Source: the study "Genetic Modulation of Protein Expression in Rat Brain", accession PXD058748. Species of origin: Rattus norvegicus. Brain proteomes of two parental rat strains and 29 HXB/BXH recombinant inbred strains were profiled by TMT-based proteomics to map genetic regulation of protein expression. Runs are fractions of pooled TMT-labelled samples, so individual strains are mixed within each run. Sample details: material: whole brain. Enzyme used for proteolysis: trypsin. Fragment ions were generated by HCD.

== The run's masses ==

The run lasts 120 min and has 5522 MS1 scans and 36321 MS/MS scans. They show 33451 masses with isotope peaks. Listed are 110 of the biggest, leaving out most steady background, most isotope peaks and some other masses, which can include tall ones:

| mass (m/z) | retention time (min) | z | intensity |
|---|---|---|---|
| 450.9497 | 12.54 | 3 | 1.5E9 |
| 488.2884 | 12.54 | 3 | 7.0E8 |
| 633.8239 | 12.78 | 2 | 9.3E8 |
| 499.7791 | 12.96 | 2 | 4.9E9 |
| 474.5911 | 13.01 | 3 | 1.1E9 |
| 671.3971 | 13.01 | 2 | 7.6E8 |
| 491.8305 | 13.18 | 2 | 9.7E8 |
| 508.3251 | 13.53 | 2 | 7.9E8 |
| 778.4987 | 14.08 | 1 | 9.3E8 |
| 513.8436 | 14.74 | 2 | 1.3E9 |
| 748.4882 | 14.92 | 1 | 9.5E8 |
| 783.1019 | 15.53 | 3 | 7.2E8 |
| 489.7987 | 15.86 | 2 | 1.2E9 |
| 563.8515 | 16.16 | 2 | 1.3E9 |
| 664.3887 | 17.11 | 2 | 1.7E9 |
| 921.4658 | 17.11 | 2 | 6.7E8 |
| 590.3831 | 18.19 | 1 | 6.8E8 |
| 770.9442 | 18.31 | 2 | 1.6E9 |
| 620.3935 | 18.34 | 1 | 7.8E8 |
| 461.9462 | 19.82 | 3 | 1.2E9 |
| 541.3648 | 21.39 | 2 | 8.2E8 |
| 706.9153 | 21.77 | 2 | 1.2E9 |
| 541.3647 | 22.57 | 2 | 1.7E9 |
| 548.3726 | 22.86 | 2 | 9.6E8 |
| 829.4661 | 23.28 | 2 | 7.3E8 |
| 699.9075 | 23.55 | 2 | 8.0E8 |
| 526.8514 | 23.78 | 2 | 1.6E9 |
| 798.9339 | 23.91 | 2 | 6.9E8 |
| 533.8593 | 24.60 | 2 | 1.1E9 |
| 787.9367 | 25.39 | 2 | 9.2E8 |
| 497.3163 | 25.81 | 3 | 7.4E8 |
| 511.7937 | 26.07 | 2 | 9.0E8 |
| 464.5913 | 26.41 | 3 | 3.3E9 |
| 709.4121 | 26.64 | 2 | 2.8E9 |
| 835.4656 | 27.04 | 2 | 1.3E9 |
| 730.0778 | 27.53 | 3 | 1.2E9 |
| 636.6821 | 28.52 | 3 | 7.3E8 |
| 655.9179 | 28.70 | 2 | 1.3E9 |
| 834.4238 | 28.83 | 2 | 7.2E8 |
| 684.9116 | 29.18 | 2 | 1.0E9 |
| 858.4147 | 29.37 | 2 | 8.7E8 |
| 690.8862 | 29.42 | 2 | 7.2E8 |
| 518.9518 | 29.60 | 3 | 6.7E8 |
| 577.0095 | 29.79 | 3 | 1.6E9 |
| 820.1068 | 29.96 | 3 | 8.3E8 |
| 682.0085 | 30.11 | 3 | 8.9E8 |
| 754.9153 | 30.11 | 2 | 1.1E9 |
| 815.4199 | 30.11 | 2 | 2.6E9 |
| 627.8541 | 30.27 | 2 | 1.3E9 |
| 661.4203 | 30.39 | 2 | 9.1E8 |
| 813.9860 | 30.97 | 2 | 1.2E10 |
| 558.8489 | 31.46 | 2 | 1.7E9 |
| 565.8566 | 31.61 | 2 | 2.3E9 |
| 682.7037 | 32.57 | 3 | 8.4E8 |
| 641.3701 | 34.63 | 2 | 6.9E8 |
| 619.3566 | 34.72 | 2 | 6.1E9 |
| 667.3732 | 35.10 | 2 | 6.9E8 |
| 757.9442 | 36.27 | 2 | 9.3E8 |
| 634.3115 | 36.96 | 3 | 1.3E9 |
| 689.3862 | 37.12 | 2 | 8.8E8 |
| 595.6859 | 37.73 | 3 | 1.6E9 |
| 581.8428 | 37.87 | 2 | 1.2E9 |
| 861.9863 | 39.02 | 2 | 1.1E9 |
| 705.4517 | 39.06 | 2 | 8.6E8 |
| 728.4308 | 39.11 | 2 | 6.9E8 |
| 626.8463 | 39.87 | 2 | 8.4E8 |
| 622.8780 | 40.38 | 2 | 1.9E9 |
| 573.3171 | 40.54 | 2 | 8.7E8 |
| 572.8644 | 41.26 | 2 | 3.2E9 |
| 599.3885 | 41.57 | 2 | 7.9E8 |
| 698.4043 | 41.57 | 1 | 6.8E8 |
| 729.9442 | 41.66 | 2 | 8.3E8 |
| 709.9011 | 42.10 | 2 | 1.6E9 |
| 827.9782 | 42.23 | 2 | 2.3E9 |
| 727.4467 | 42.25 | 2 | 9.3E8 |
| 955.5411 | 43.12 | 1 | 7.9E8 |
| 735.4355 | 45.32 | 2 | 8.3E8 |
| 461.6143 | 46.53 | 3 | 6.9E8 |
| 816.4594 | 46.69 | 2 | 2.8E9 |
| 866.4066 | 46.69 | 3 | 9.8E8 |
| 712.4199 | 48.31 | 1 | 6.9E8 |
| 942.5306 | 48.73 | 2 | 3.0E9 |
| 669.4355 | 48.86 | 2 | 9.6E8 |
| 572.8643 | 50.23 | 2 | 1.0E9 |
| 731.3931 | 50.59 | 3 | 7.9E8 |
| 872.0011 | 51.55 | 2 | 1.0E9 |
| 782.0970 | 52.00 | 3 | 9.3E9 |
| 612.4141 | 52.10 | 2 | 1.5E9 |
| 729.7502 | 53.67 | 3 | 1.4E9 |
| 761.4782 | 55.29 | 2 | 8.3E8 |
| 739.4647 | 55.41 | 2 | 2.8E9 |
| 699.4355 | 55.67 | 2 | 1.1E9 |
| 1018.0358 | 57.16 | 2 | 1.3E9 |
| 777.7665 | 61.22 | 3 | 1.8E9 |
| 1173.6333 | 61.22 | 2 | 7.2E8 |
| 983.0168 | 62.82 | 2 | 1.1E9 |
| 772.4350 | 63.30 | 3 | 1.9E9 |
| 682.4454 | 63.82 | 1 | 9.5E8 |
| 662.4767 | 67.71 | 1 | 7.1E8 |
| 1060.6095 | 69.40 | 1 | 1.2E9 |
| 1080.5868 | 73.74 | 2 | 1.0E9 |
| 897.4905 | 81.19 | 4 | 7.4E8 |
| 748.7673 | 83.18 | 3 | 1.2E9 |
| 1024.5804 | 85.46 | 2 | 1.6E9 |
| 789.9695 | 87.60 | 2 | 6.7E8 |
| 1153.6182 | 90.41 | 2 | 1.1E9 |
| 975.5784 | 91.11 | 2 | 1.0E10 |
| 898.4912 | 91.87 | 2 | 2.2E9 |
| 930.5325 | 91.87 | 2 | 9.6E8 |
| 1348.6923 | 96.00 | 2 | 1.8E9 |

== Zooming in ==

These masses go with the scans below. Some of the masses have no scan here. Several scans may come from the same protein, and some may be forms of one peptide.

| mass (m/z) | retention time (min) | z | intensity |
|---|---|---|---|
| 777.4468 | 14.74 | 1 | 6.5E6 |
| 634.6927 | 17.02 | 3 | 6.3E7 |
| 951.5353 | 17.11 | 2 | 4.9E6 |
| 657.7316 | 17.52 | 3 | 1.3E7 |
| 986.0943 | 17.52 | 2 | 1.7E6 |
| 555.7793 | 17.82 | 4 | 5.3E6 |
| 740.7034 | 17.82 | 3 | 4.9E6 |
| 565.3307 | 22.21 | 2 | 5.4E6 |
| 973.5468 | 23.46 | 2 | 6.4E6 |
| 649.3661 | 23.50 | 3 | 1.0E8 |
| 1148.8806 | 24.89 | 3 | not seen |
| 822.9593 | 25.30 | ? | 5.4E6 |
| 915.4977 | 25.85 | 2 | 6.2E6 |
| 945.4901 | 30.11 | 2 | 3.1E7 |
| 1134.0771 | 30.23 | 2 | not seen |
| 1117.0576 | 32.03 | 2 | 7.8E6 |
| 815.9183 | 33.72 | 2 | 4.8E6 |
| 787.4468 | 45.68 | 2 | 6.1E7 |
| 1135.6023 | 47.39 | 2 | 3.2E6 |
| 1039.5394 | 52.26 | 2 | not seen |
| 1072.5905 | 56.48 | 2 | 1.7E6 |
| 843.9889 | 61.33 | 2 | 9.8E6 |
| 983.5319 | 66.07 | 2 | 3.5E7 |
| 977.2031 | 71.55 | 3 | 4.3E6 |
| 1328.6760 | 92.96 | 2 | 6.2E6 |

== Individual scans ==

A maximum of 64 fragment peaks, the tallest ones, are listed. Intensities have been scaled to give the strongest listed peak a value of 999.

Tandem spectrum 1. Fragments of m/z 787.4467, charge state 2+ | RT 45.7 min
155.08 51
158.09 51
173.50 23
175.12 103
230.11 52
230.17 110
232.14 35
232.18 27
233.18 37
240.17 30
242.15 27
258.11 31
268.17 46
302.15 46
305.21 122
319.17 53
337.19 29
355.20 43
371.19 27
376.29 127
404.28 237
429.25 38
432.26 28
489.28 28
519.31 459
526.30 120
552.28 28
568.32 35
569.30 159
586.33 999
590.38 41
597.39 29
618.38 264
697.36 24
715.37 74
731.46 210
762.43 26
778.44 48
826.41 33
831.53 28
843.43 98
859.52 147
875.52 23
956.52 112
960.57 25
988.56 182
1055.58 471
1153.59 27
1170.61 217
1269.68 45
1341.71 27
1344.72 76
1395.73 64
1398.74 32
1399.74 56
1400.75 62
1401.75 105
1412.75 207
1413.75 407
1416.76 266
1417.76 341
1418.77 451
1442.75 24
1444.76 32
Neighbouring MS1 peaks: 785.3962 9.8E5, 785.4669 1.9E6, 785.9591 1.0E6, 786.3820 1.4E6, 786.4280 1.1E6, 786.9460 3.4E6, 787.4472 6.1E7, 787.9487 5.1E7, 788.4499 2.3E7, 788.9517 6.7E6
Matched peaks: 175.12 (y1), 232.14 (y2), 319.17 (y3), 432.26 (y4), 489.28 (y5), 586.33 (y6), 715.37 (y7), 843.43 (y8), 956.52 (y9), 1055.58 (y10), 1170.61 (y11), 404.28 (b1), 519.31 (b2), 618.38 (b3), 731.46 (b4), 859.52 (b5), 988.56 (b6), 158.09 (y1-17), 302.15 (y3-17), 568.32 (y6-18), 569.30 (y6-17), 697.36 (y7-18), 826.41 (y8-17), 1153.59 (y11-17), 376.29 (a1), 590.38 (a3), 831.53 (a5), 960.57 (a6), 778.44 (p-18^2), 155.08 (internal PG), 230.11 (internal QE-28), 242.15 (internal IQ), 258.11 (internal QE), 268.17 (internal PGL), 355.20 (internal PGLS), 371.19 (internal IQE), 305.21 (whole tag)
Sequence: [TMTpro]-VDVIQEPGLSGR
Estimated confidence: 99%

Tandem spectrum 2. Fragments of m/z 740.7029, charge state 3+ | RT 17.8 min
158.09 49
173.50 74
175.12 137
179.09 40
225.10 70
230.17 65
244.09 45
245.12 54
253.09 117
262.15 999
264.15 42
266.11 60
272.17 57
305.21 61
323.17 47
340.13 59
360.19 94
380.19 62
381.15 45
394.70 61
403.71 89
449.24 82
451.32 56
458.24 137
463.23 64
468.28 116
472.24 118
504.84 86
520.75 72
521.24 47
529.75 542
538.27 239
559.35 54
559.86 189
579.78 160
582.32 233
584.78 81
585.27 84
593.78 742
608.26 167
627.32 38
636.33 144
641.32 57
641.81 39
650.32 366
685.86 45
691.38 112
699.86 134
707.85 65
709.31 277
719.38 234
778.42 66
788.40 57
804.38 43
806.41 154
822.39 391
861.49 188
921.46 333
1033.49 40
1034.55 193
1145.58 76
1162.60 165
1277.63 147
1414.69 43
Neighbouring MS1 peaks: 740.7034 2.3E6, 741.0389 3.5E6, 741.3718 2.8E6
Matched peaks: 175.12 (y1), 262.15 (y2), 608.26 (y6), 709.31 (y7), 822.39 (y8), 921.46 (y9), 1034.55 (y10), 1162.60 (y11), 1277.63 (y12), 1414.69 (y13), 707.85 (y13^2), 468.28 (b1), 582.32 (b2), 719.38 (b3), 360.19 (b3^2), 806.41 (b4), 403.71 (b4^2), 472.24 (b5^2), 529.75 (b6^2), 593.78 (b7^2), 650.32 (b8^2), 699.86 (b9^2), 158.09 (y1-17), 245.12 (y2-17), 804.38 (y8-18), 1145.58 (y11-17), 788.40 (b4-18), 394.70 (b4-18^2), 463.23 (b5-18^2), 520.75 (b6-18^2), 521.24 (b6-17^2), 584.78 (b7-18^2), 585.27 (b7-17^2), 641.32 (b8-18^2), 641.81 (b8-17^2), 691.38 (a3), 778.42 (a4), 225.10 (internal HS), 244.09 (internal DQ), 253.09 (internal HD), 340.13 (internal SHD), 381.15 (internal HDQ), 305.21 (whole tag)
Sequence: [TMTpro]-YNHSHDQLVLTGSSDSR
Estimated confidence: 99%

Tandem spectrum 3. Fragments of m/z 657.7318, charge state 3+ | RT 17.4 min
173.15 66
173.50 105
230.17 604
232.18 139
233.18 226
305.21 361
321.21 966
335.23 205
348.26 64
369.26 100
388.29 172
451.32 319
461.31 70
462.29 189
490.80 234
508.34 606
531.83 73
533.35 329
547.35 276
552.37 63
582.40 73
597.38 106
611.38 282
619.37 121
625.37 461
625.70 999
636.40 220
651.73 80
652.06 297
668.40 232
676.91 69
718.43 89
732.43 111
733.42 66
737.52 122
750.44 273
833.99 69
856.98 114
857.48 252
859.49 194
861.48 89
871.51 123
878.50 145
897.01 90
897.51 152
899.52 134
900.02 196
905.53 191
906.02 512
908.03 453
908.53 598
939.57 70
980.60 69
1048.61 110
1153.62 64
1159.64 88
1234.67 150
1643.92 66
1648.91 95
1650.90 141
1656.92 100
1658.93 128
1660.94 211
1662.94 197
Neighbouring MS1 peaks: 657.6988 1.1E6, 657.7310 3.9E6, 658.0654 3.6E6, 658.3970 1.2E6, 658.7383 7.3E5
Matched peaks: 451.32 (y1), 508.34 (y2), 636.40 (y3), 750.44 (y4), 878.50 (y5), 1048.61 (y7), 1234.67 (y9), 737.52 (b1), 369.26 (b1^2), 462.29 (b3^2), 980.60 (b4), 490.80 (b4^2), 547.35 (b5^2), 611.38 (b6^2), 668.40 (b7^2), 732.43 (b8^2), 619.37 (y3-17), 733.42 (y4-17), 861.48 (y5-17), 1159.64 (y8-18), 651.73 (p-18^3), 652.06 (p-17^3), 305.21 (whole tag)
Sequence: [TMTpro]-K[TMTpro]GEGLQNQGK[TMTpro]
Estimated confidence: 99%

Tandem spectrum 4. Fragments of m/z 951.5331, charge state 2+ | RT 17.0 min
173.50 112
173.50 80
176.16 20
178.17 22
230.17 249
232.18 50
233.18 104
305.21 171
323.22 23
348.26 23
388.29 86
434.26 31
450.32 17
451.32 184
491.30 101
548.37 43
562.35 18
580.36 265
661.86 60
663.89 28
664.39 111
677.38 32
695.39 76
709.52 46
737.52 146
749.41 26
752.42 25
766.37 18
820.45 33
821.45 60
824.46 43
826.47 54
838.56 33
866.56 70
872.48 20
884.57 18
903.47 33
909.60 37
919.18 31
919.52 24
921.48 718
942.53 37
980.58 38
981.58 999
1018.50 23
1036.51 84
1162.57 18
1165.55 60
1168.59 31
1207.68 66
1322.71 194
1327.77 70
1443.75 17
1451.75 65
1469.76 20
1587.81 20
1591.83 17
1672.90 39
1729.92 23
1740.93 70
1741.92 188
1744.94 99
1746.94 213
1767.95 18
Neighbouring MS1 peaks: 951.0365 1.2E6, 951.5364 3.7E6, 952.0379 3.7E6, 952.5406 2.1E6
Matched peaks: 451.32 (y1), 580.36 (y2), 695.39 (y3), 921.48 (y5), 1036.51 (y6), 1165.55 (y7), 737.52 (b1), 866.56 (b2), 981.58 (b3), 1207.68 (b5), 1322.71 (b6), 661.86 (b6^2), 1451.75 (b7), 562.35 (y2-18), 677.38 (y3-18), 903.47 (y5-18), 1018.50 (y6-18), 709.52 (a1), 838.56 (a2), 942.53 (p-18^2), 305.21 (whole tag)
Sequence: [TMTpro]-K[TMTpro]EDPEDEK[TMTpro]
Estimated confidence: 99%

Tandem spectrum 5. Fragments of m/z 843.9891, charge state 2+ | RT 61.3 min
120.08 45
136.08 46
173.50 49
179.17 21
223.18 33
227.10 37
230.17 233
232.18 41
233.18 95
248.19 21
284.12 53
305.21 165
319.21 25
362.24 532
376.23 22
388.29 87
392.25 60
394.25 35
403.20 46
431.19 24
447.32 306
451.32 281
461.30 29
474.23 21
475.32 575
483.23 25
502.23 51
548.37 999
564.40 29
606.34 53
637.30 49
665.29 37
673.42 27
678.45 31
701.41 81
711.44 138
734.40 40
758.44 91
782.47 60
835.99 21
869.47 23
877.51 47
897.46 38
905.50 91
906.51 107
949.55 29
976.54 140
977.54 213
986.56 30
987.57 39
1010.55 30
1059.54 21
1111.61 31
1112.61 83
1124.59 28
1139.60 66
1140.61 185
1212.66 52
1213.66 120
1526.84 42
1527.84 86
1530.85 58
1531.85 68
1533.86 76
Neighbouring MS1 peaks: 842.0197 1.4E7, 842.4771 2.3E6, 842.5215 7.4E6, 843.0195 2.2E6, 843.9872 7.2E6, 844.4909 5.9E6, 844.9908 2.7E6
Matched peaks: 451.32 (y1), 548.37 (y2), 711.44 (y3), 782.47 (y4), 986.56 (y6), 1212.66 (y8), 362.24 (b1), 475.32 (b2), 701.41 (b4), 758.44 (b5), 905.50 (b6), 976.54 (b7), 1139.60 (b8), 447.32 (a2), 673.42 (a4), 877.51 (a6), 1111.61 (a8), 227.10 (internal PE), 284.12 (internal PEG), 431.19 (internal PEGF), 502.23 (internal PEGFA), 665.29 (internal PEGFAY), 120.08 (imm F), 136.08 (imm Y), 305.21 (whole tag)
Sequence: [TMTpro]-GLPEGFAYPK[TMTpro]
Estimated confidence: 99%

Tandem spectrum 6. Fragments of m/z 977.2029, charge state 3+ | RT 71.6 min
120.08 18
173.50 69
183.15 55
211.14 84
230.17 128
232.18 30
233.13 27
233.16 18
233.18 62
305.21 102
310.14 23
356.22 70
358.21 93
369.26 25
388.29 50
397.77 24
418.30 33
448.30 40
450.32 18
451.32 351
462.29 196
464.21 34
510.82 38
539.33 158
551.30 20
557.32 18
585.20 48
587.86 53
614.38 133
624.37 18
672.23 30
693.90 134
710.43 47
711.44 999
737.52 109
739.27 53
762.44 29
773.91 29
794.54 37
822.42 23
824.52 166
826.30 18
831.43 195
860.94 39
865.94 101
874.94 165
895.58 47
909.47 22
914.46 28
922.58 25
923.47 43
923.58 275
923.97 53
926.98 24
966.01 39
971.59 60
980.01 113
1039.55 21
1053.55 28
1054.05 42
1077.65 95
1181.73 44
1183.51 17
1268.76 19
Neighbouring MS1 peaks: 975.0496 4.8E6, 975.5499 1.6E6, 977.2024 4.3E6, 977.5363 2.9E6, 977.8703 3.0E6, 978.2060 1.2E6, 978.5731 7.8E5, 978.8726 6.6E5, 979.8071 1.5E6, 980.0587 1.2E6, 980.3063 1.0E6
Matched peaks: 451.32 (y1), 614.38 (y2), 711.44 (y3), 356.22 (y3^2), 824.52 (y4), 971.59 (y5), 1181.73 (y7), 1268.76 (y8), 926.98 (y13^2), 737.52 (b1), 369.26 (b1^2), 794.54 (b2), 397.77 (b2^2), 923.58 (b3), 462.29 (b3^2), 510.82 (b4^2), 1077.65 (b5), 539.33 (b5^2), 587.86 (b6^2), 693.90 (b8^2), 773.91 (b9^2), 831.43 (b10^2), 874.94 (b11^2), 923.47 (b12^2), 980.01 (b13^2), 1053.55 (b14^2), 822.42 (b10-18^2), 865.94 (b11-18^2), 914.46 (b12-18^2), 895.58 (a3), 183.15 (internal PL-28), 211.14 (internal PL), 310.14 (internal PPD), 358.21 (internal PLF), 464.21 (internal PGPPD), 585.20 (internal PPDC[Carbamidomethyl]D), 672.23 (internal PPDC[Carbamidomethyl]DS), 120.08 (imm F), 305.21 (whole tag), 923.97 (b12^2 M+1), 1054.05 (b14^2 M+1)
Sequence: [TMTpro]-K[TMTpro]GEPGPPDC[Carbamidomethyl]DSPLFLPYK[TMTpro]
Estimated confidence: 99%

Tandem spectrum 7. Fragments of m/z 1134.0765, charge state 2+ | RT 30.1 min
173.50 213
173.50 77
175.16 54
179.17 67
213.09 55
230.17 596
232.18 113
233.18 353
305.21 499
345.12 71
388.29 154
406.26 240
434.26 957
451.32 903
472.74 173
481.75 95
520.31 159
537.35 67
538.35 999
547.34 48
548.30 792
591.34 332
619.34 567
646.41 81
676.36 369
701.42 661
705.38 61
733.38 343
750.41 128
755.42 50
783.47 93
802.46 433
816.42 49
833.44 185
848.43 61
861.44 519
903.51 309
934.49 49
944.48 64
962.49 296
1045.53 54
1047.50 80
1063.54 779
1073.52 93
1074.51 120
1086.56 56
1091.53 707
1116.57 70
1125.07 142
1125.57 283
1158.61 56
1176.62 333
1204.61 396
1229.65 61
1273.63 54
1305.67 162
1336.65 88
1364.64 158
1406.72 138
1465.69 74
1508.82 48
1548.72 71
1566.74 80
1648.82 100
Matched peaks: 451.32 (y1), 538.35 (y2), 701.42 (y3), 802.46 (y4), 903.51 (y5), 1063.54 (y6), 1176.62 (y7), 1305.67 (y8), 1406.72 (y9), 1648.82 (y12), 434.26 (b1), 548.30 (b2), 619.34 (b3), 676.36 (b4), 733.38 (b5), 861.44 (b6), 962.49 (b7), 1091.53 (b8), 1204.61 (b9), 1364.64 (b10), 1465.69 (b11), 1566.74 (b12), 1045.53 (y6-18), 1158.61 (y7-18), 944.48 (b7-18), 1073.52 (b8-18), 1074.51 (b8-17), 1548.72 (b12-18), 406.26 (a1), 520.31 (a2), 591.34 (a3), 705.38 (a5), 833.44 (a6), 934.49 (a7), 1336.65 (a10), 1125.07 (p-18^2), 1125.57 (p-17^2), 305.21 (whole tag)
Sequence: [TMTpro]-ENAGGQTEIC[Carbamidomethyl]TTYSK[TMTpro]
Estimated confidence: 99%

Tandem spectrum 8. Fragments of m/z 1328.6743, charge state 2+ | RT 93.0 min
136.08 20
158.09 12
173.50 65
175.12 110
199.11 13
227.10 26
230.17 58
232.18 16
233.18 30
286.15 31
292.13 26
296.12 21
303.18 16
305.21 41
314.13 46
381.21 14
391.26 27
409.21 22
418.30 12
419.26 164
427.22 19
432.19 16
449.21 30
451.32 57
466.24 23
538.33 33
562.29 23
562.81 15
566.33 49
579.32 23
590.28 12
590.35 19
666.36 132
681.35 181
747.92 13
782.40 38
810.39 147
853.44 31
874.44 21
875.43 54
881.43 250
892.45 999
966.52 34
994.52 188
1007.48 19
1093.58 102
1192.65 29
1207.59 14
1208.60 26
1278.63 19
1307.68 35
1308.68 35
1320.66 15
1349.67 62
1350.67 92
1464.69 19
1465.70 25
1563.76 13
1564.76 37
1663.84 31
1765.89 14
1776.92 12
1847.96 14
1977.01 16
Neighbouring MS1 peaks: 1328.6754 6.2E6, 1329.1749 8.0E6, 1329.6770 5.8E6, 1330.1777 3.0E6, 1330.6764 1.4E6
Matched peaks: 175.12 (y1), 303.18 (y2), 466.24 (y3), 579.32 (y4), 666.36 (y5), 892.45 (y7), 1007.48 (y8), 1207.59 (y10), 1278.63 (y11), 1349.67 (y12), 1464.69 (y13), 1563.76 (y14), 419.26 (b1), 566.33 (b2), 681.35 (b3), 810.39 (b4), 881.43 (b5), 994.52 (b6), 1093.58 (b7), 1192.65 (b8), 1307.68 (b9), 158.09 (y1-17), 286.15 (y2-17), 449.21 (y3-17), 874.44 (y7-18), 875.43 (y7-17), 391.26 (a1), 538.33 (a2), 782.40 (a4), 853.44 (a5), 966.52 (a6), 199.11 (internal PE-28), 227.10 (internal PE), 292.13 (internal YQ), 296.12 (internal PES-18), 314.13 (internal PES), 427.22 (internal PESL), 590.28 (internal PESLY), 136.08 (imm Y), 305.21 (whole tag), 1308.68 (b9 M+1), 1350.67 (y12 M+1), 1465.70 (y13 M+1)
Sequence: [TMTpro]-NFDEAIVVDAASLDPESLYQR
Estimated confidence: 99%

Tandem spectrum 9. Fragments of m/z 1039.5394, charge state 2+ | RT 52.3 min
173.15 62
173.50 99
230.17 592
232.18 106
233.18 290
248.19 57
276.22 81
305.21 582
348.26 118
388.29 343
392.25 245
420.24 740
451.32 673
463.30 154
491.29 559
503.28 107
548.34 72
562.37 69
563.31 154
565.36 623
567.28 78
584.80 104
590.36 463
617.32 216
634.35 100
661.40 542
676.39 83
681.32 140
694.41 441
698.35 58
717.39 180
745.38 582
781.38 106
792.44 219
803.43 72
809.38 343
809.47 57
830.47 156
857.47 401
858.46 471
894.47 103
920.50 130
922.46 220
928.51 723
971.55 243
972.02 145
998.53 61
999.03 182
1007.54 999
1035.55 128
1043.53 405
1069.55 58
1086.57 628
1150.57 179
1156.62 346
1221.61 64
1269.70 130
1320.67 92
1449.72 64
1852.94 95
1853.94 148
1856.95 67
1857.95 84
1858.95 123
Matched peaks: 451.32 (y1), 565.36 (y2), 694.41 (y3), 857.47 (y4), 928.51 (y5), 1043.53 (y6), 1156.62 (y7), 1269.70 (y8), 420.24 (b1), 567.28 (b2), 681.32 (b3), 809.38 (b4), 922.46 (b5), 1035.55 (b6), 1150.57 (b7), 1221.61 (b8), 548.34 (y2-17), 676.39 (y3-18), 503.28 (b2-64), 617.32 (b3-64), 745.38 (b4-64), 858.46 (b5-64), 971.55 (b6-64), 1086.57 (b7-64), 1320.67 (b9-64), 1449.72 (b10-64), 392.25 (a1), 781.38 (a4), 894.47 (a5), 1007.54 (p-64^2), 305.21 (whole tag)
Sequence: [TMTpro]-DM[Oxidation]NQILDAYENK[TMTpro]
Estimated confidence: 99%

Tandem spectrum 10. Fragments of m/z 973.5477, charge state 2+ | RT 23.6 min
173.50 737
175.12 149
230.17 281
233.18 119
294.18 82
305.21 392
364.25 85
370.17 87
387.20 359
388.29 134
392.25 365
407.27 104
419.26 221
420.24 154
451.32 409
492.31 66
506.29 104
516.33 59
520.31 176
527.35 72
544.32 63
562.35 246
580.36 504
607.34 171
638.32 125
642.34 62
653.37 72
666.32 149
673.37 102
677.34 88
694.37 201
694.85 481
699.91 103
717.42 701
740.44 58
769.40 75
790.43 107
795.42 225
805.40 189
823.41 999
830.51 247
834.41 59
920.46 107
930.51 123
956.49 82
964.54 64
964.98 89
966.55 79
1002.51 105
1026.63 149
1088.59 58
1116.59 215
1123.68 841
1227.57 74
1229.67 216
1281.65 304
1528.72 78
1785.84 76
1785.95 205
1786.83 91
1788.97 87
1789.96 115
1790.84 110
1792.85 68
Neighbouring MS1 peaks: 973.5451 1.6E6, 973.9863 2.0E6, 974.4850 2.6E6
Matched peaks: 451.32 (y1), 580.36 (y2), 717.42 (y3), 830.51 (y4), 1026.63 (y6), 1123.68 (y7), 562.35 (y7^2), 392.25 (b1), 520.31 (b2), 607.34 (b3), 694.37 (b4), 823.41 (b5), 920.46 (b6), 1116.59 (b8), 1229.67 (b9), 677.34 (b4-17), 805.40 (b5-18), 364.25 (a1), 492.31 (a2), 795.42 (a5), 1088.59 (a8), 964.54 (p-18^2), 294.18 (internal PPV), 407.27 (internal PPVI), 544.32 (internal PPVIH), 673.37 (internal PPVIHE), 305.21 (whole tag)
Sequence: [TMTpro]-SQSSEPPVIHEK[TMTpro]
Estimated confidence: 99%

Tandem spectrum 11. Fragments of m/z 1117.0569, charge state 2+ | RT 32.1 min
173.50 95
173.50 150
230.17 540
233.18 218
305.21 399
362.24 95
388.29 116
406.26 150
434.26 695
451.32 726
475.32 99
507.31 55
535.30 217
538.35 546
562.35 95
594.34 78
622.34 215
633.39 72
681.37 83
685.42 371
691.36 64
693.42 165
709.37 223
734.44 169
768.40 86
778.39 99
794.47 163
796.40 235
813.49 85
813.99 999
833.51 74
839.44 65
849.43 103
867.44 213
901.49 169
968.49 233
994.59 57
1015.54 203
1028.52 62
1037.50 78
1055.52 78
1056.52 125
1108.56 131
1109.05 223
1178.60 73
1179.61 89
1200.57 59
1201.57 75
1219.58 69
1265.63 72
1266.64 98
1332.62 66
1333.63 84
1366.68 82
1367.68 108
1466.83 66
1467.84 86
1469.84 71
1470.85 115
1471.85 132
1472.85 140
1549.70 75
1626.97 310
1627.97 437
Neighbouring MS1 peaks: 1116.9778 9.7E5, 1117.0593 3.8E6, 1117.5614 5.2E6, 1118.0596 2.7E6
Matched peaks: 451.32 (y1), 538.35 (y2), 685.42 (y3), 901.49 (y5), 1015.54 (y6), 1178.60 (y7), 1265.63 (y8), 1366.68 (y9), 434.26 (b1), 535.30 (b2), 622.34 (b3), 709.37 (b4), 796.40 (b5), 867.44 (b6), 968.49 (b7), 1055.52 (b8), 1332.62 (b10), 691.36 (b4-18), 778.39 (b5-18), 849.43 (b6-18), 1037.50 (b8-18), 1200.57 (b9-18), 406.26 (a1), 507.31 (a2), 594.34 (a3), 681.37 (a4), 768.40 (a5), 839.44 (a6), 1108.56 (p-17^2), 305.21 (whole tag), 1109.05 (p-17^2 M+1), 1179.61 (y7 M+1), 1201.57 (b9-18 M+1), 1266.64 (y8 M+1), 1333.63 (b10 M+1), 1367.68 (y9 M+1)
Sequence: [TMTpro]-ETSSSATSYNSEFSK[TMTpro]
Estimated confidence: 99%

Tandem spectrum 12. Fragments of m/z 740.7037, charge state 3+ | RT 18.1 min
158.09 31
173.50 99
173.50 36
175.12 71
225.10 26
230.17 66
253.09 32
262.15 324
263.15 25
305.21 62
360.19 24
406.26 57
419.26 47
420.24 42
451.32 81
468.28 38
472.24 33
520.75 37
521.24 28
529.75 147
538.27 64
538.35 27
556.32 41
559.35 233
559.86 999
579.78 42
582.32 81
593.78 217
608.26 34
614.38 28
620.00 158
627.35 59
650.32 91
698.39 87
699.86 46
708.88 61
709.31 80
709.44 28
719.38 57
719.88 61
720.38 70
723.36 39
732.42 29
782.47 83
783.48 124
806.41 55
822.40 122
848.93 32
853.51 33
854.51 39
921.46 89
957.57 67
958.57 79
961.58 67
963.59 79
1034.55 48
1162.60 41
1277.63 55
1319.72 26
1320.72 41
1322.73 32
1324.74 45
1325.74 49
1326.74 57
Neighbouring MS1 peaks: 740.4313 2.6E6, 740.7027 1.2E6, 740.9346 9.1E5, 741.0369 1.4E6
Same precursor as scan 2 and at about the same time. The peaks in common include that scan's y2, y6, y7, y8, y9, y10, y11 and y12.
Matched peaks: 175.12 (y1), 262.15 (y2), 608.26 (y6), 709.31 (y7), 822.40 (y8), 921.46 (y9), 1034.55 (y10), 1162.60 (y11), 1277.63 (y12), 468.28 (b1), 582.32 (b2), 719.38 (b3), 360.19 (b3^2), 806.41 (b4), 472.24 (b5^2), 529.75 (b6^2), 593.78 (b7^2), 650.32 (b8^2), 699.86 (b9^2), 158.09 (y1-17), 520.75 (b6-18^2), 521.24 (b6-17^2), 305.21 (whole tag)
Sequence: [TMTpro]-YNHSHDQLVLTGSSDSR
Estimated confidence: 99%

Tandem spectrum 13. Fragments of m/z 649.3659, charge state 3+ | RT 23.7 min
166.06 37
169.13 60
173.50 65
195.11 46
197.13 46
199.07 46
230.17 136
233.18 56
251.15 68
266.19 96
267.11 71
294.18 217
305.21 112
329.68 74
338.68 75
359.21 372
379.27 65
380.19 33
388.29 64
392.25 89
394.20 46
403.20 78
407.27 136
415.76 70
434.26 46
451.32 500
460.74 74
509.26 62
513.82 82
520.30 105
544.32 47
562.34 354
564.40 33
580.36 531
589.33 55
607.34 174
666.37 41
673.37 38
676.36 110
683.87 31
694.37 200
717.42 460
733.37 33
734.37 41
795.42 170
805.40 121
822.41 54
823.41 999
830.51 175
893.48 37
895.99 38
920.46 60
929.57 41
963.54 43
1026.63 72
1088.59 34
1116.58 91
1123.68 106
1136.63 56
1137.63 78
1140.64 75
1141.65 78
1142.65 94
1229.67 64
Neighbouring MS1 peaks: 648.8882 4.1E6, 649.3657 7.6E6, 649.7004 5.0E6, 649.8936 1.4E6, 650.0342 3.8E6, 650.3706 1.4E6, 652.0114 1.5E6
The same neutral mass as scan 10, at another charge and at about the same time. Recurring here: scan 10's b9, y1, y2, y3, y4, y6, y7 and y7^2.
Matched peaks: 451.32 (y1), 580.36 (y2), 717.42 (y3), 359.21 (y3^2), 830.51 (y4), 415.76 (y4^2), 929.57 (y5), 1026.63 (y6), 513.82 (y6^2), 1123.68 (y7), 562.34 (y7^2), 392.25 (b1), 520.30 (b2), 607.34 (b3), 694.37 (b4), 823.41 (b5), 920.46 (b6), 1116.58 (b8), 1229.67 (b9), 683.87 (b10^2), 589.33 (b3-18), 676.36 (b4-18), 805.40 (b5-18), 666.37 (a4), 795.42 (a5), 1088.59 (a8), 169.13 (internal PV-28), 195.11 (internal PP), 197.13 (internal PV), 251.15 (internal IH), 267.11 (internal HE), 294.18 (internal PPV), 380.19 (internal IHE), 407.27 (internal PPVI), 544.32 (internal PPVIH), 673.37 (internal PPVIHE), 305.21 (whole tag)
Sequence: [TMTpro]-SQSSEPPVIHEK[TMTpro]
Estimated confidence: 99%

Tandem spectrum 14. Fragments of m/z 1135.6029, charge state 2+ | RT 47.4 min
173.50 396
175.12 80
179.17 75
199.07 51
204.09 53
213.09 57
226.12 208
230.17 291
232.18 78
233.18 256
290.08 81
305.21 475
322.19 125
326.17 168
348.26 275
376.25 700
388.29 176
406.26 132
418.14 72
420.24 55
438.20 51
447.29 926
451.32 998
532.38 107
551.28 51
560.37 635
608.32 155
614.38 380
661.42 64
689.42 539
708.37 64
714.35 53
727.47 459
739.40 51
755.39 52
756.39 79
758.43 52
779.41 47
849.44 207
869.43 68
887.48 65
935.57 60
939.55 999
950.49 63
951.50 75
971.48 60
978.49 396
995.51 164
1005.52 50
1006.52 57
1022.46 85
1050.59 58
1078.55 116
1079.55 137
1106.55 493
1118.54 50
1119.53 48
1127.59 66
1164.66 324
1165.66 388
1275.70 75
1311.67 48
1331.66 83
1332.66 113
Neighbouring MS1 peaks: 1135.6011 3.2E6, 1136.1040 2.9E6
Matched peaks: 451.32 (y1), 614.38 (y2), 727.47 (y3), 939.55 (y5), 1164.66 (y7), 376.25 (b1), 447.29 (b2), 560.37 (b3), 689.42 (b4), 849.44 (b5), 978.49 (b6), 1106.55 (b7), 1331.66 (b9), 1050.59 (y6-17), 1275.70 (y8-17), 348.26 (a1), 532.38 (a3), 661.42 (a4), 950.49 (a6), 1078.55 (a7), 213.09 (internal PD), 226.12 (internal QP), 290.08 (internal EC[Carbamidomethyl]), 326.17 (internal PDL), 418.14 (internal C[Carbamidomethyl]EQ), 438.20 (internal PQPD), 551.28 (internal PQPDL), 714.35 (internal PQPDLY), 305.21 (whole tag), 951.50 (a6 M+1), 1079.55 (a7 M+1), 1165.66 (y7 M+1), 1332.66 (b9 M+1)
Sequence: [TMTpro]-AAIEC[Carbamidomethyl]EQPQPDLYK[TMTpro]
Estimated confidence: 99%

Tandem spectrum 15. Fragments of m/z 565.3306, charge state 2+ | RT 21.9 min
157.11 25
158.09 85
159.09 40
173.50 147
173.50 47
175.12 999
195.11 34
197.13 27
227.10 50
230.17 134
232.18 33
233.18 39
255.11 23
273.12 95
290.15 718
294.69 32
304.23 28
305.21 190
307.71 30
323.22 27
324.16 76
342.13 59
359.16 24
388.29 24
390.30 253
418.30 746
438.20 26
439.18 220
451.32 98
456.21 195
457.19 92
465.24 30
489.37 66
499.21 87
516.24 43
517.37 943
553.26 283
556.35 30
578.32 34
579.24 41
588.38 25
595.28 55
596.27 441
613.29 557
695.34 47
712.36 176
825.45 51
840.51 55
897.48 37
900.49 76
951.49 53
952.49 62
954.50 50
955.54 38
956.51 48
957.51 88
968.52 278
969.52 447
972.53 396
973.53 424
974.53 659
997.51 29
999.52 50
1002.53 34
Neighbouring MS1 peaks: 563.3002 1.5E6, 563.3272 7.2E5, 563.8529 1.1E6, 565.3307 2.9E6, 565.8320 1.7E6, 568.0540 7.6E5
Matched peaks: 175.12 (y1), 290.15 (y2), 516.24 (y4), 613.29 (y5), 712.36 (y6), 418.30 (b1), 517.37 (b2), 840.51 (b5), 955.54 (b6), 157.11 (y1-18), 158.09 (y1-17), 273.12 (y2-17), 499.21 (y4-17), 595.28 (y5-18), 596.27 (y5-17), 695.34 (y6-17), 390.30 (a1), 489.37 (a2), 195.11 (internal PP), 197.13 (internal VP), 227.10 (internal PE), 324.16 (internal PPE), 342.13 (internal PED), 439.18 (internal PPED), 305.21 (whole tag)
Sequence: [TMTpro]-IVPPEDR
Estimated confidence: 95%

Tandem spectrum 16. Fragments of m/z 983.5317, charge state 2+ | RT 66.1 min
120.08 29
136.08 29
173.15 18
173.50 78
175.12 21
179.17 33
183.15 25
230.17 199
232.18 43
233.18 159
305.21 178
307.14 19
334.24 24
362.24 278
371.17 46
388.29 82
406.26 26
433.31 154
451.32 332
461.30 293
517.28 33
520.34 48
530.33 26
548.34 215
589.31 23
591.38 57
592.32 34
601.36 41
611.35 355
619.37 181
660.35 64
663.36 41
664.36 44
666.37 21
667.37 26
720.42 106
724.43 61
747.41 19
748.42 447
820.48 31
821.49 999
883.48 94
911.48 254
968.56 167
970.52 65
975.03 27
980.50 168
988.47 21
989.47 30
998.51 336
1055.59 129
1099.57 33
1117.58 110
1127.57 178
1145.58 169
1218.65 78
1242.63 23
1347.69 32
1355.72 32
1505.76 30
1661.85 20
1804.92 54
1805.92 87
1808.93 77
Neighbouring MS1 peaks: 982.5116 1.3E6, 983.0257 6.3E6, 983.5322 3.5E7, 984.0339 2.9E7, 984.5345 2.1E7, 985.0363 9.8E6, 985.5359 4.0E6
Matched peaks: 451.32 (y1), 611.35 (y2), 724.43 (y3), 821.49 (y4), 968.56 (y5), 1055.59 (y6), 1218.65 (y7), 1347.69 (y8), 1505.76 (y10), 362.24 (b1), 461.30 (b2), 548.34 (b3), 619.37 (b4), 748.42 (b5), 911.48 (b6), 998.51 (b7), 1145.58 (b8), 1242.63 (b9), 1355.72 (b10), 530.33 (b3-18), 601.36 (b4-18), 980.50 (b7-18), 1127.57 (b8-18), 334.24 (a1), 433.31 (a2), 520.34 (a3), 591.38 (a4), 720.42 (a5), 883.48 (a6), 970.52 (a7), 1117.58 (a8), 975.03 (p-17^2), 371.17 (internal PLC[Carbamidomethyl]), 120.08 (imm F), 136.08 (imm Y), 305.21 (whole tag)
Sequence: [TMTpro]-GVSAEYSFPLC[Carbamidomethyl]K[TMTpro]
Estimated confidence: 99%

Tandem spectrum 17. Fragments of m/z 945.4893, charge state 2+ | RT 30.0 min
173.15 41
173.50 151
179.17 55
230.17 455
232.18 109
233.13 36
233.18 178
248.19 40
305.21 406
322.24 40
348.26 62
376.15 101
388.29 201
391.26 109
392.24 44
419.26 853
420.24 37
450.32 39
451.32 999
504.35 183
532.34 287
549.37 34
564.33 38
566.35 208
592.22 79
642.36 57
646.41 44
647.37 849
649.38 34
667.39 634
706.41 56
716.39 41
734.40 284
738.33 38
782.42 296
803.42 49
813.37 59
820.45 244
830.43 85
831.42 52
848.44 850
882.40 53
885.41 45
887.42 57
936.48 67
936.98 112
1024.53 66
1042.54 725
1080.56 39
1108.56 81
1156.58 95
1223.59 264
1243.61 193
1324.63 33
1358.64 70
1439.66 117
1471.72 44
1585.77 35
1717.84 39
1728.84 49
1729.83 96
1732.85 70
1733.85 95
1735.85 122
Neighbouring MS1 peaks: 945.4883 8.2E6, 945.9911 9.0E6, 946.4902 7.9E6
Matched peaks: 451.32 (y1), 566.35 (y2), 667.39 (y3), 782.42 (y4), 1042.54 (y6), 1156.58 (y7), 1243.61 (y8), 1358.64 (y9), 1471.72 (y10), 419.26 (b1), 532.34 (b2), 647.37 (b3), 734.40 (b4), 848.44 (b5), 1108.56 (b7), 1223.59 (b8), 1324.63 (b9), 1439.66 (b10), 649.38 (y3-18), 1024.53 (y6-18), 716.39 (b4-18), 830.43 (b5-18), 831.42 (b5-17), 391.26 (a1), 504.35 (a2), 706.41 (a4), 820.45 (a5), 1080.56 (a7), 936.48 (p-18^2), 936.98 (p-17^2), 376.15 (internal PYD), 592.22 (internal PYDTD), 305.21 (whole tag)
Sequence: [TMTpro]-NIDSNPYDTDK[TMTpro]
Estimated confidence: 99%

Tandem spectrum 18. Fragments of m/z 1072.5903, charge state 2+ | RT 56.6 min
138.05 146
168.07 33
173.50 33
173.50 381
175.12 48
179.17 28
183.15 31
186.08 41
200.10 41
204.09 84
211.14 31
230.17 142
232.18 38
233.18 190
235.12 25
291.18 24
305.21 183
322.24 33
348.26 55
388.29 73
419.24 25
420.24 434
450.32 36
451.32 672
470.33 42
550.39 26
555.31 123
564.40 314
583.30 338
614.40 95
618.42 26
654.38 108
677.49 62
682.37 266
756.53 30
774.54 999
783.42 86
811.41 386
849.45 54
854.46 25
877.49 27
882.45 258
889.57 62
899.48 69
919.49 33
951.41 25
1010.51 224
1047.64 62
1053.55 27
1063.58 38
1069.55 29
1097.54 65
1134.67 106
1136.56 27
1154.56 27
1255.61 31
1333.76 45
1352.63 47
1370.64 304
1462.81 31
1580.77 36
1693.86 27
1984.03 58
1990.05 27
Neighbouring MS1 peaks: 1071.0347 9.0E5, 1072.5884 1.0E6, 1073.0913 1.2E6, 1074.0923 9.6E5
Matched peaks: 451.32 (y1), 564.40 (y2), 677.49 (y3), 774.54 (y4), 889.57 (y5), 1047.64 (y7), 1134.67 (y8), 1333.76 (y10), 1462.81 (y11), 420.24 (b1), 583.30 (b2), 682.37 (b3), 811.41 (b4), 882.45 (b5), 1010.51 (b6), 1097.54 (b7), 1154.56 (b8), 1255.61 (b9), 1370.64 (b10), 1580.77 (b12), 1693.86 (b13), 756.53 (y4-18), 854.46 (y13-17^2), 1136.56 (b8-18), 1352.63 (b10-18), 555.31 (a2), 654.38 (a3), 783.42 (a4), 1069.55 (a7), 1063.58 (p-18^2), 183.15 (internal PL-28), 200.10 (internal AQ), 211.14 (internal PL), 305.21 (whole tag)
Sequence: [TMTpro]-DYVEAQSGTDPLLK[TMTpro]
Estimated confidence: 99%

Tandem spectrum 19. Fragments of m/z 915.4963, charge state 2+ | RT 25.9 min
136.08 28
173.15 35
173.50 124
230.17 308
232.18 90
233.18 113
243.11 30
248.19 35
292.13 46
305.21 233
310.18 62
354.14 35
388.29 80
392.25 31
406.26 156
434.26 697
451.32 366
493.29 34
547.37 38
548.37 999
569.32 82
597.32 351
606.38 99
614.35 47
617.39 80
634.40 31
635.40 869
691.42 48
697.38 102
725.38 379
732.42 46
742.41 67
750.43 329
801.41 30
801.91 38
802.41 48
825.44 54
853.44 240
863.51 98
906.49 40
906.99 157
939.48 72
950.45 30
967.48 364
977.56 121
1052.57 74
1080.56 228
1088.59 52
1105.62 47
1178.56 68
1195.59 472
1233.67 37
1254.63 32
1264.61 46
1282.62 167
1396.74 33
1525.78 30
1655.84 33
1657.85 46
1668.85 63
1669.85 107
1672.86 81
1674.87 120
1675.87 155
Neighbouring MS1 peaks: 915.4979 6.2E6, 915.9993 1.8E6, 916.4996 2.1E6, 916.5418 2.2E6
Matched peaks: 451.32 (y1), 548.37 (y2), 635.40 (y3), 750.43 (y4), 863.51 (y5), 977.56 (y6), 1105.62 (y7), 1233.67 (y8), 1396.74 (y9), 434.26 (b1), 597.32 (b2), 725.38 (b3), 853.44 (b4), 967.48 (b5), 1080.56 (b6), 1195.59 (b7), 1282.62 (b8), 617.39 (y3-18), 732.42 (y4-18), 1088.59 (y7-17), 950.45 (b5-17), 1178.56 (b7-17), 1264.61 (b8-18), 406.26 (a1), 569.32 (a2), 697.38 (a3), 825.44 (a4), 939.48 (a5), 1052.57 (a6), 1254.63 (a8), 906.49 (p-18^2), 906.99 (p-17^2), 243.11 (internal QN), 292.13 (internal YQ), 136.08 (imm Y), 305.21 (whole tag)
Sequence: [TMTpro]-EYQQNIDSPK[TMTpro]
Estimated confidence: 99%

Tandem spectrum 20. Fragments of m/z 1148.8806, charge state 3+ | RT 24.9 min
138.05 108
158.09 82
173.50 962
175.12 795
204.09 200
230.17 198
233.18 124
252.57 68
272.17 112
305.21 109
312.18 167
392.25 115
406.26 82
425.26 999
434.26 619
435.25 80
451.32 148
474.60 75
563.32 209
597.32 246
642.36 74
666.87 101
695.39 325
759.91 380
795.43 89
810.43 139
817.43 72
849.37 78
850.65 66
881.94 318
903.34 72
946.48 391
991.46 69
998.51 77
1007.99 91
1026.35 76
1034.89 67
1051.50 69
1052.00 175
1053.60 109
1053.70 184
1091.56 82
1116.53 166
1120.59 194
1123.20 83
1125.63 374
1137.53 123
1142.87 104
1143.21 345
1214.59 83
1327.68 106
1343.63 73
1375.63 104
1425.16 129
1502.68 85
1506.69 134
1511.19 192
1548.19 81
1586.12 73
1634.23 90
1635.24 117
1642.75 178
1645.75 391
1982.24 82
Matched peaks: 175.12 (y1), 312.18 (y2), 425.26 (y3), 1120.59 (y9), 695.39 (y11^2), 759.91 (y12^2), 817.43 (y13^2), 881.94 (y14^2), 1007.99 (y16^2), 1051.50 (y17^2), 434.26 (b1), 597.32 (b2), 810.43 (b4), 998.51 (b6), 1214.59 (b8), 1343.63 (b9), 158.09 (y1-17), 406.26 (a1), 1142.87 (p-18^3), 1143.21 (p-17^3), 305.21 (whole tag)
Sequence: [TMTpro]-EYVNSTSEESHDEDEIRPVQQQDLHR
Estimated confidence: 99%

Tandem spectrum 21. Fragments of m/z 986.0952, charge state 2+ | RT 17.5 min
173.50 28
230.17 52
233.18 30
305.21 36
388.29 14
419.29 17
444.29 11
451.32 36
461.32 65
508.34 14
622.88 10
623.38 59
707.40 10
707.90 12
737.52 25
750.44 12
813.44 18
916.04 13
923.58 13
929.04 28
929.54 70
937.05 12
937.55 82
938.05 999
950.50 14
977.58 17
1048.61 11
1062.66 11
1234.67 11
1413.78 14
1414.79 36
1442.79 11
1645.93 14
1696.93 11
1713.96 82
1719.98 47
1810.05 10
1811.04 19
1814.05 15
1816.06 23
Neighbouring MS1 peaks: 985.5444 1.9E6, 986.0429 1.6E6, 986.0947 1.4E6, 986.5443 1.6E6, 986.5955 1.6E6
The same neutral mass as scan 3, at another charge and at about the same time. Shared peaks include that scan's b1, y1, y2, y4, y7 and y9.
Matched peaks: 451.32 (y1), 508.34 (y2), 750.44 (y4), 1048.61 (y7), 1234.67 (y9), 737.52 (b1), 923.58 (b3), 977.58 (p-17^2), 305.21 (whole tag)
Sequence: [TMTpro]-K[TMTpro]GEGLQNQGK[TMTpro]
Estimated confidence: 90%

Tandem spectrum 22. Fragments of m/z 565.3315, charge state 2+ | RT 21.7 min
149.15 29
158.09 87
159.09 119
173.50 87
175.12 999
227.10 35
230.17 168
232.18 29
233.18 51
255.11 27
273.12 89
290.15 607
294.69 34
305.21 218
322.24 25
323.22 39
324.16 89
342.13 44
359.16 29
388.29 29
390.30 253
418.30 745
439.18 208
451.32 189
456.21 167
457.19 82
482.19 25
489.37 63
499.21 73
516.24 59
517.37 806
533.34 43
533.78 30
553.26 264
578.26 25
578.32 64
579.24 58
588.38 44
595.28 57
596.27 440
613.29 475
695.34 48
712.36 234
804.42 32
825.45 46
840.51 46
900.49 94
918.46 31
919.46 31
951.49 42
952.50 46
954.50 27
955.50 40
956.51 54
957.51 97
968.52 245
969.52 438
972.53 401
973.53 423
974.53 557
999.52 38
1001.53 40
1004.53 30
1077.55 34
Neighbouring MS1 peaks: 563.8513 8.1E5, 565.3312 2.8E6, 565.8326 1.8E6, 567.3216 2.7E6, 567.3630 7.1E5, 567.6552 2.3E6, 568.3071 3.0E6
Same precursor as scan 15 and at about the same time. The peaks in common include that scan's b1, b2, b5, y1, y2, y4, y5 and y6.
Matched peaks: 175.12 (y1), 290.15 (y2), 516.24 (y4), 613.29 (y5), 712.36 (y6), 418.30 (b1), 517.37 (b2), 840.51 (b5), 158.09 (y1-17), 273.12 (y2-17), 499.21 (y4-17), 595.28 (y5-18), 596.27 (y5-17), 695.34 (y6-17), 390.30 (a1), 489.37 (a2), 227.10 (internal PE), 324.16 (internal PPE), 342.13 (internal PED), 439.18 (internal PPED), 305.21 (whole tag)
Sequence: [TMTpro]-IVPPEDR
Estimated confidence: 98%

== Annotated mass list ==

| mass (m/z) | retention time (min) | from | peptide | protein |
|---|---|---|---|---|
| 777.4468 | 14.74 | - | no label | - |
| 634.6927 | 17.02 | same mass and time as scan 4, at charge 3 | [TMTpro]-K[TMTpro]EDPEDEK[TMTpro] | Cast |
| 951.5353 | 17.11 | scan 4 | [TMTpro]-K[TMTpro]EDPEDEK[TMTpro] | Cast |
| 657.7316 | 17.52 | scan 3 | [TMTpro]-K[TMTpro]GEGLQNQGK[TMTpro] | Rrbp1 |
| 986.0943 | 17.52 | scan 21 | [TMTpro]-K[TMTpro]GEGLQNQGK[TMTpro] | Rrbp1 |
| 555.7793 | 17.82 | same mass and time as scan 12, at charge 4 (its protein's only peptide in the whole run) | [TMTpro]-YNHSHDQLVLTGSSDSR | Eipr1 (rests on one peptide) |
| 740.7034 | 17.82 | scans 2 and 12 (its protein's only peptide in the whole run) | [TMTpro]-YNHSHDQLVLTGSSDSR | Eipr1 (rests on one peptide) |
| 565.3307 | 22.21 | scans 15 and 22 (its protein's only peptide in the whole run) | [TMTpro]-IVPPEDR | Ndufaf4 (rests on one peptide) |
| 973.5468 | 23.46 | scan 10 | [TMTpro]-SQSSEPPVIHEK[TMTpro] | Cast |
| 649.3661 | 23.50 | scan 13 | [TMTpro]-SQSSEPPVIHEK[TMTpro] | Cast |
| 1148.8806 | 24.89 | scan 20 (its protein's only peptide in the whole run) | [TMTpro]-EYVNSTSEESHDEDEIRPVQQQDLHR | Atad1 (rests on one peptide) |
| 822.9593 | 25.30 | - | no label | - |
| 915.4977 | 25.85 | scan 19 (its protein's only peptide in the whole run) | [TMTpro]-EYQQNIDSPK[TMTpro] | Sema6d (rests on one peptide) |
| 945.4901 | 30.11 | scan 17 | [TMTpro]-NIDSNPYDTDK[TMTpro] | Nsf |
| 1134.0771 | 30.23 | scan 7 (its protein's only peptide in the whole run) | [TMTpro]-ENAGGQTEIC[Carbamidomethyl]TTYSK[TMTpro] | Phaf1 (rests on one peptide) |
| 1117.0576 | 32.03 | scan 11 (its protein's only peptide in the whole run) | [TMTpro]-ETSSSATSYNSEFSK[TMTpro] | Exoc7 (rests on one peptide) |
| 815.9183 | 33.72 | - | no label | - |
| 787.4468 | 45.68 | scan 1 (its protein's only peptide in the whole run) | [TMTpro]-VDVIQEPGLSGR | Tmx4 (rests on one peptide) |
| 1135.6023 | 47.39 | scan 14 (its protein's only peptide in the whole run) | [TMTpro]-AAIEC[Carbamidomethyl]EQPQPDLYK[TMTpro] | Atp11c (rests on one peptide) |
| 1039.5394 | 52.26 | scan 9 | [TMTpro]-DM[Oxidation]NQILDAYENK[TMTpro] | Wars1 |
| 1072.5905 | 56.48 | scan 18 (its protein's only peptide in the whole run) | [TMTpro]-DYVEAQSGTDPLLK[TMTpro] | Gngt2 (rests on one peptide) |
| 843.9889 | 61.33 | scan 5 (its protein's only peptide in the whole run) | [TMTpro]-GLPEGFAYPK[TMTpro] | Sqor (rests on one peptide) |
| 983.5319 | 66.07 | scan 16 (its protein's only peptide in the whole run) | [TMTpro]-GVSAEYSFPLC[Carbamidomethyl]K[TMTpro] | Samm50 (rests on one peptide) |
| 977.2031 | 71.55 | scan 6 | [TMTpro]-K[TMTpro]GEPGPPDC[Carbamidomethyl]DSPLFLPYK[TMTpro] | Rrbp1 |
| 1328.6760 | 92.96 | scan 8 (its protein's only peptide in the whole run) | [TMTpro]-NFDEAIVVDAASLDPESLYQR | Akap10 (rests on one peptide) |

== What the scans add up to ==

- Scans 3, 6 and 21: 2 peptides of Ribosome-binding protein 1 (Rrbp1, F1M853). These scans cover residues 391-400 and 684-701 of its 1453 residues.
- Scans 4, 10 and 13: 2 peptides of Calpastatin (Cast, P27321). These scans cover residues 75-86 and 450-457 of its 713 residues.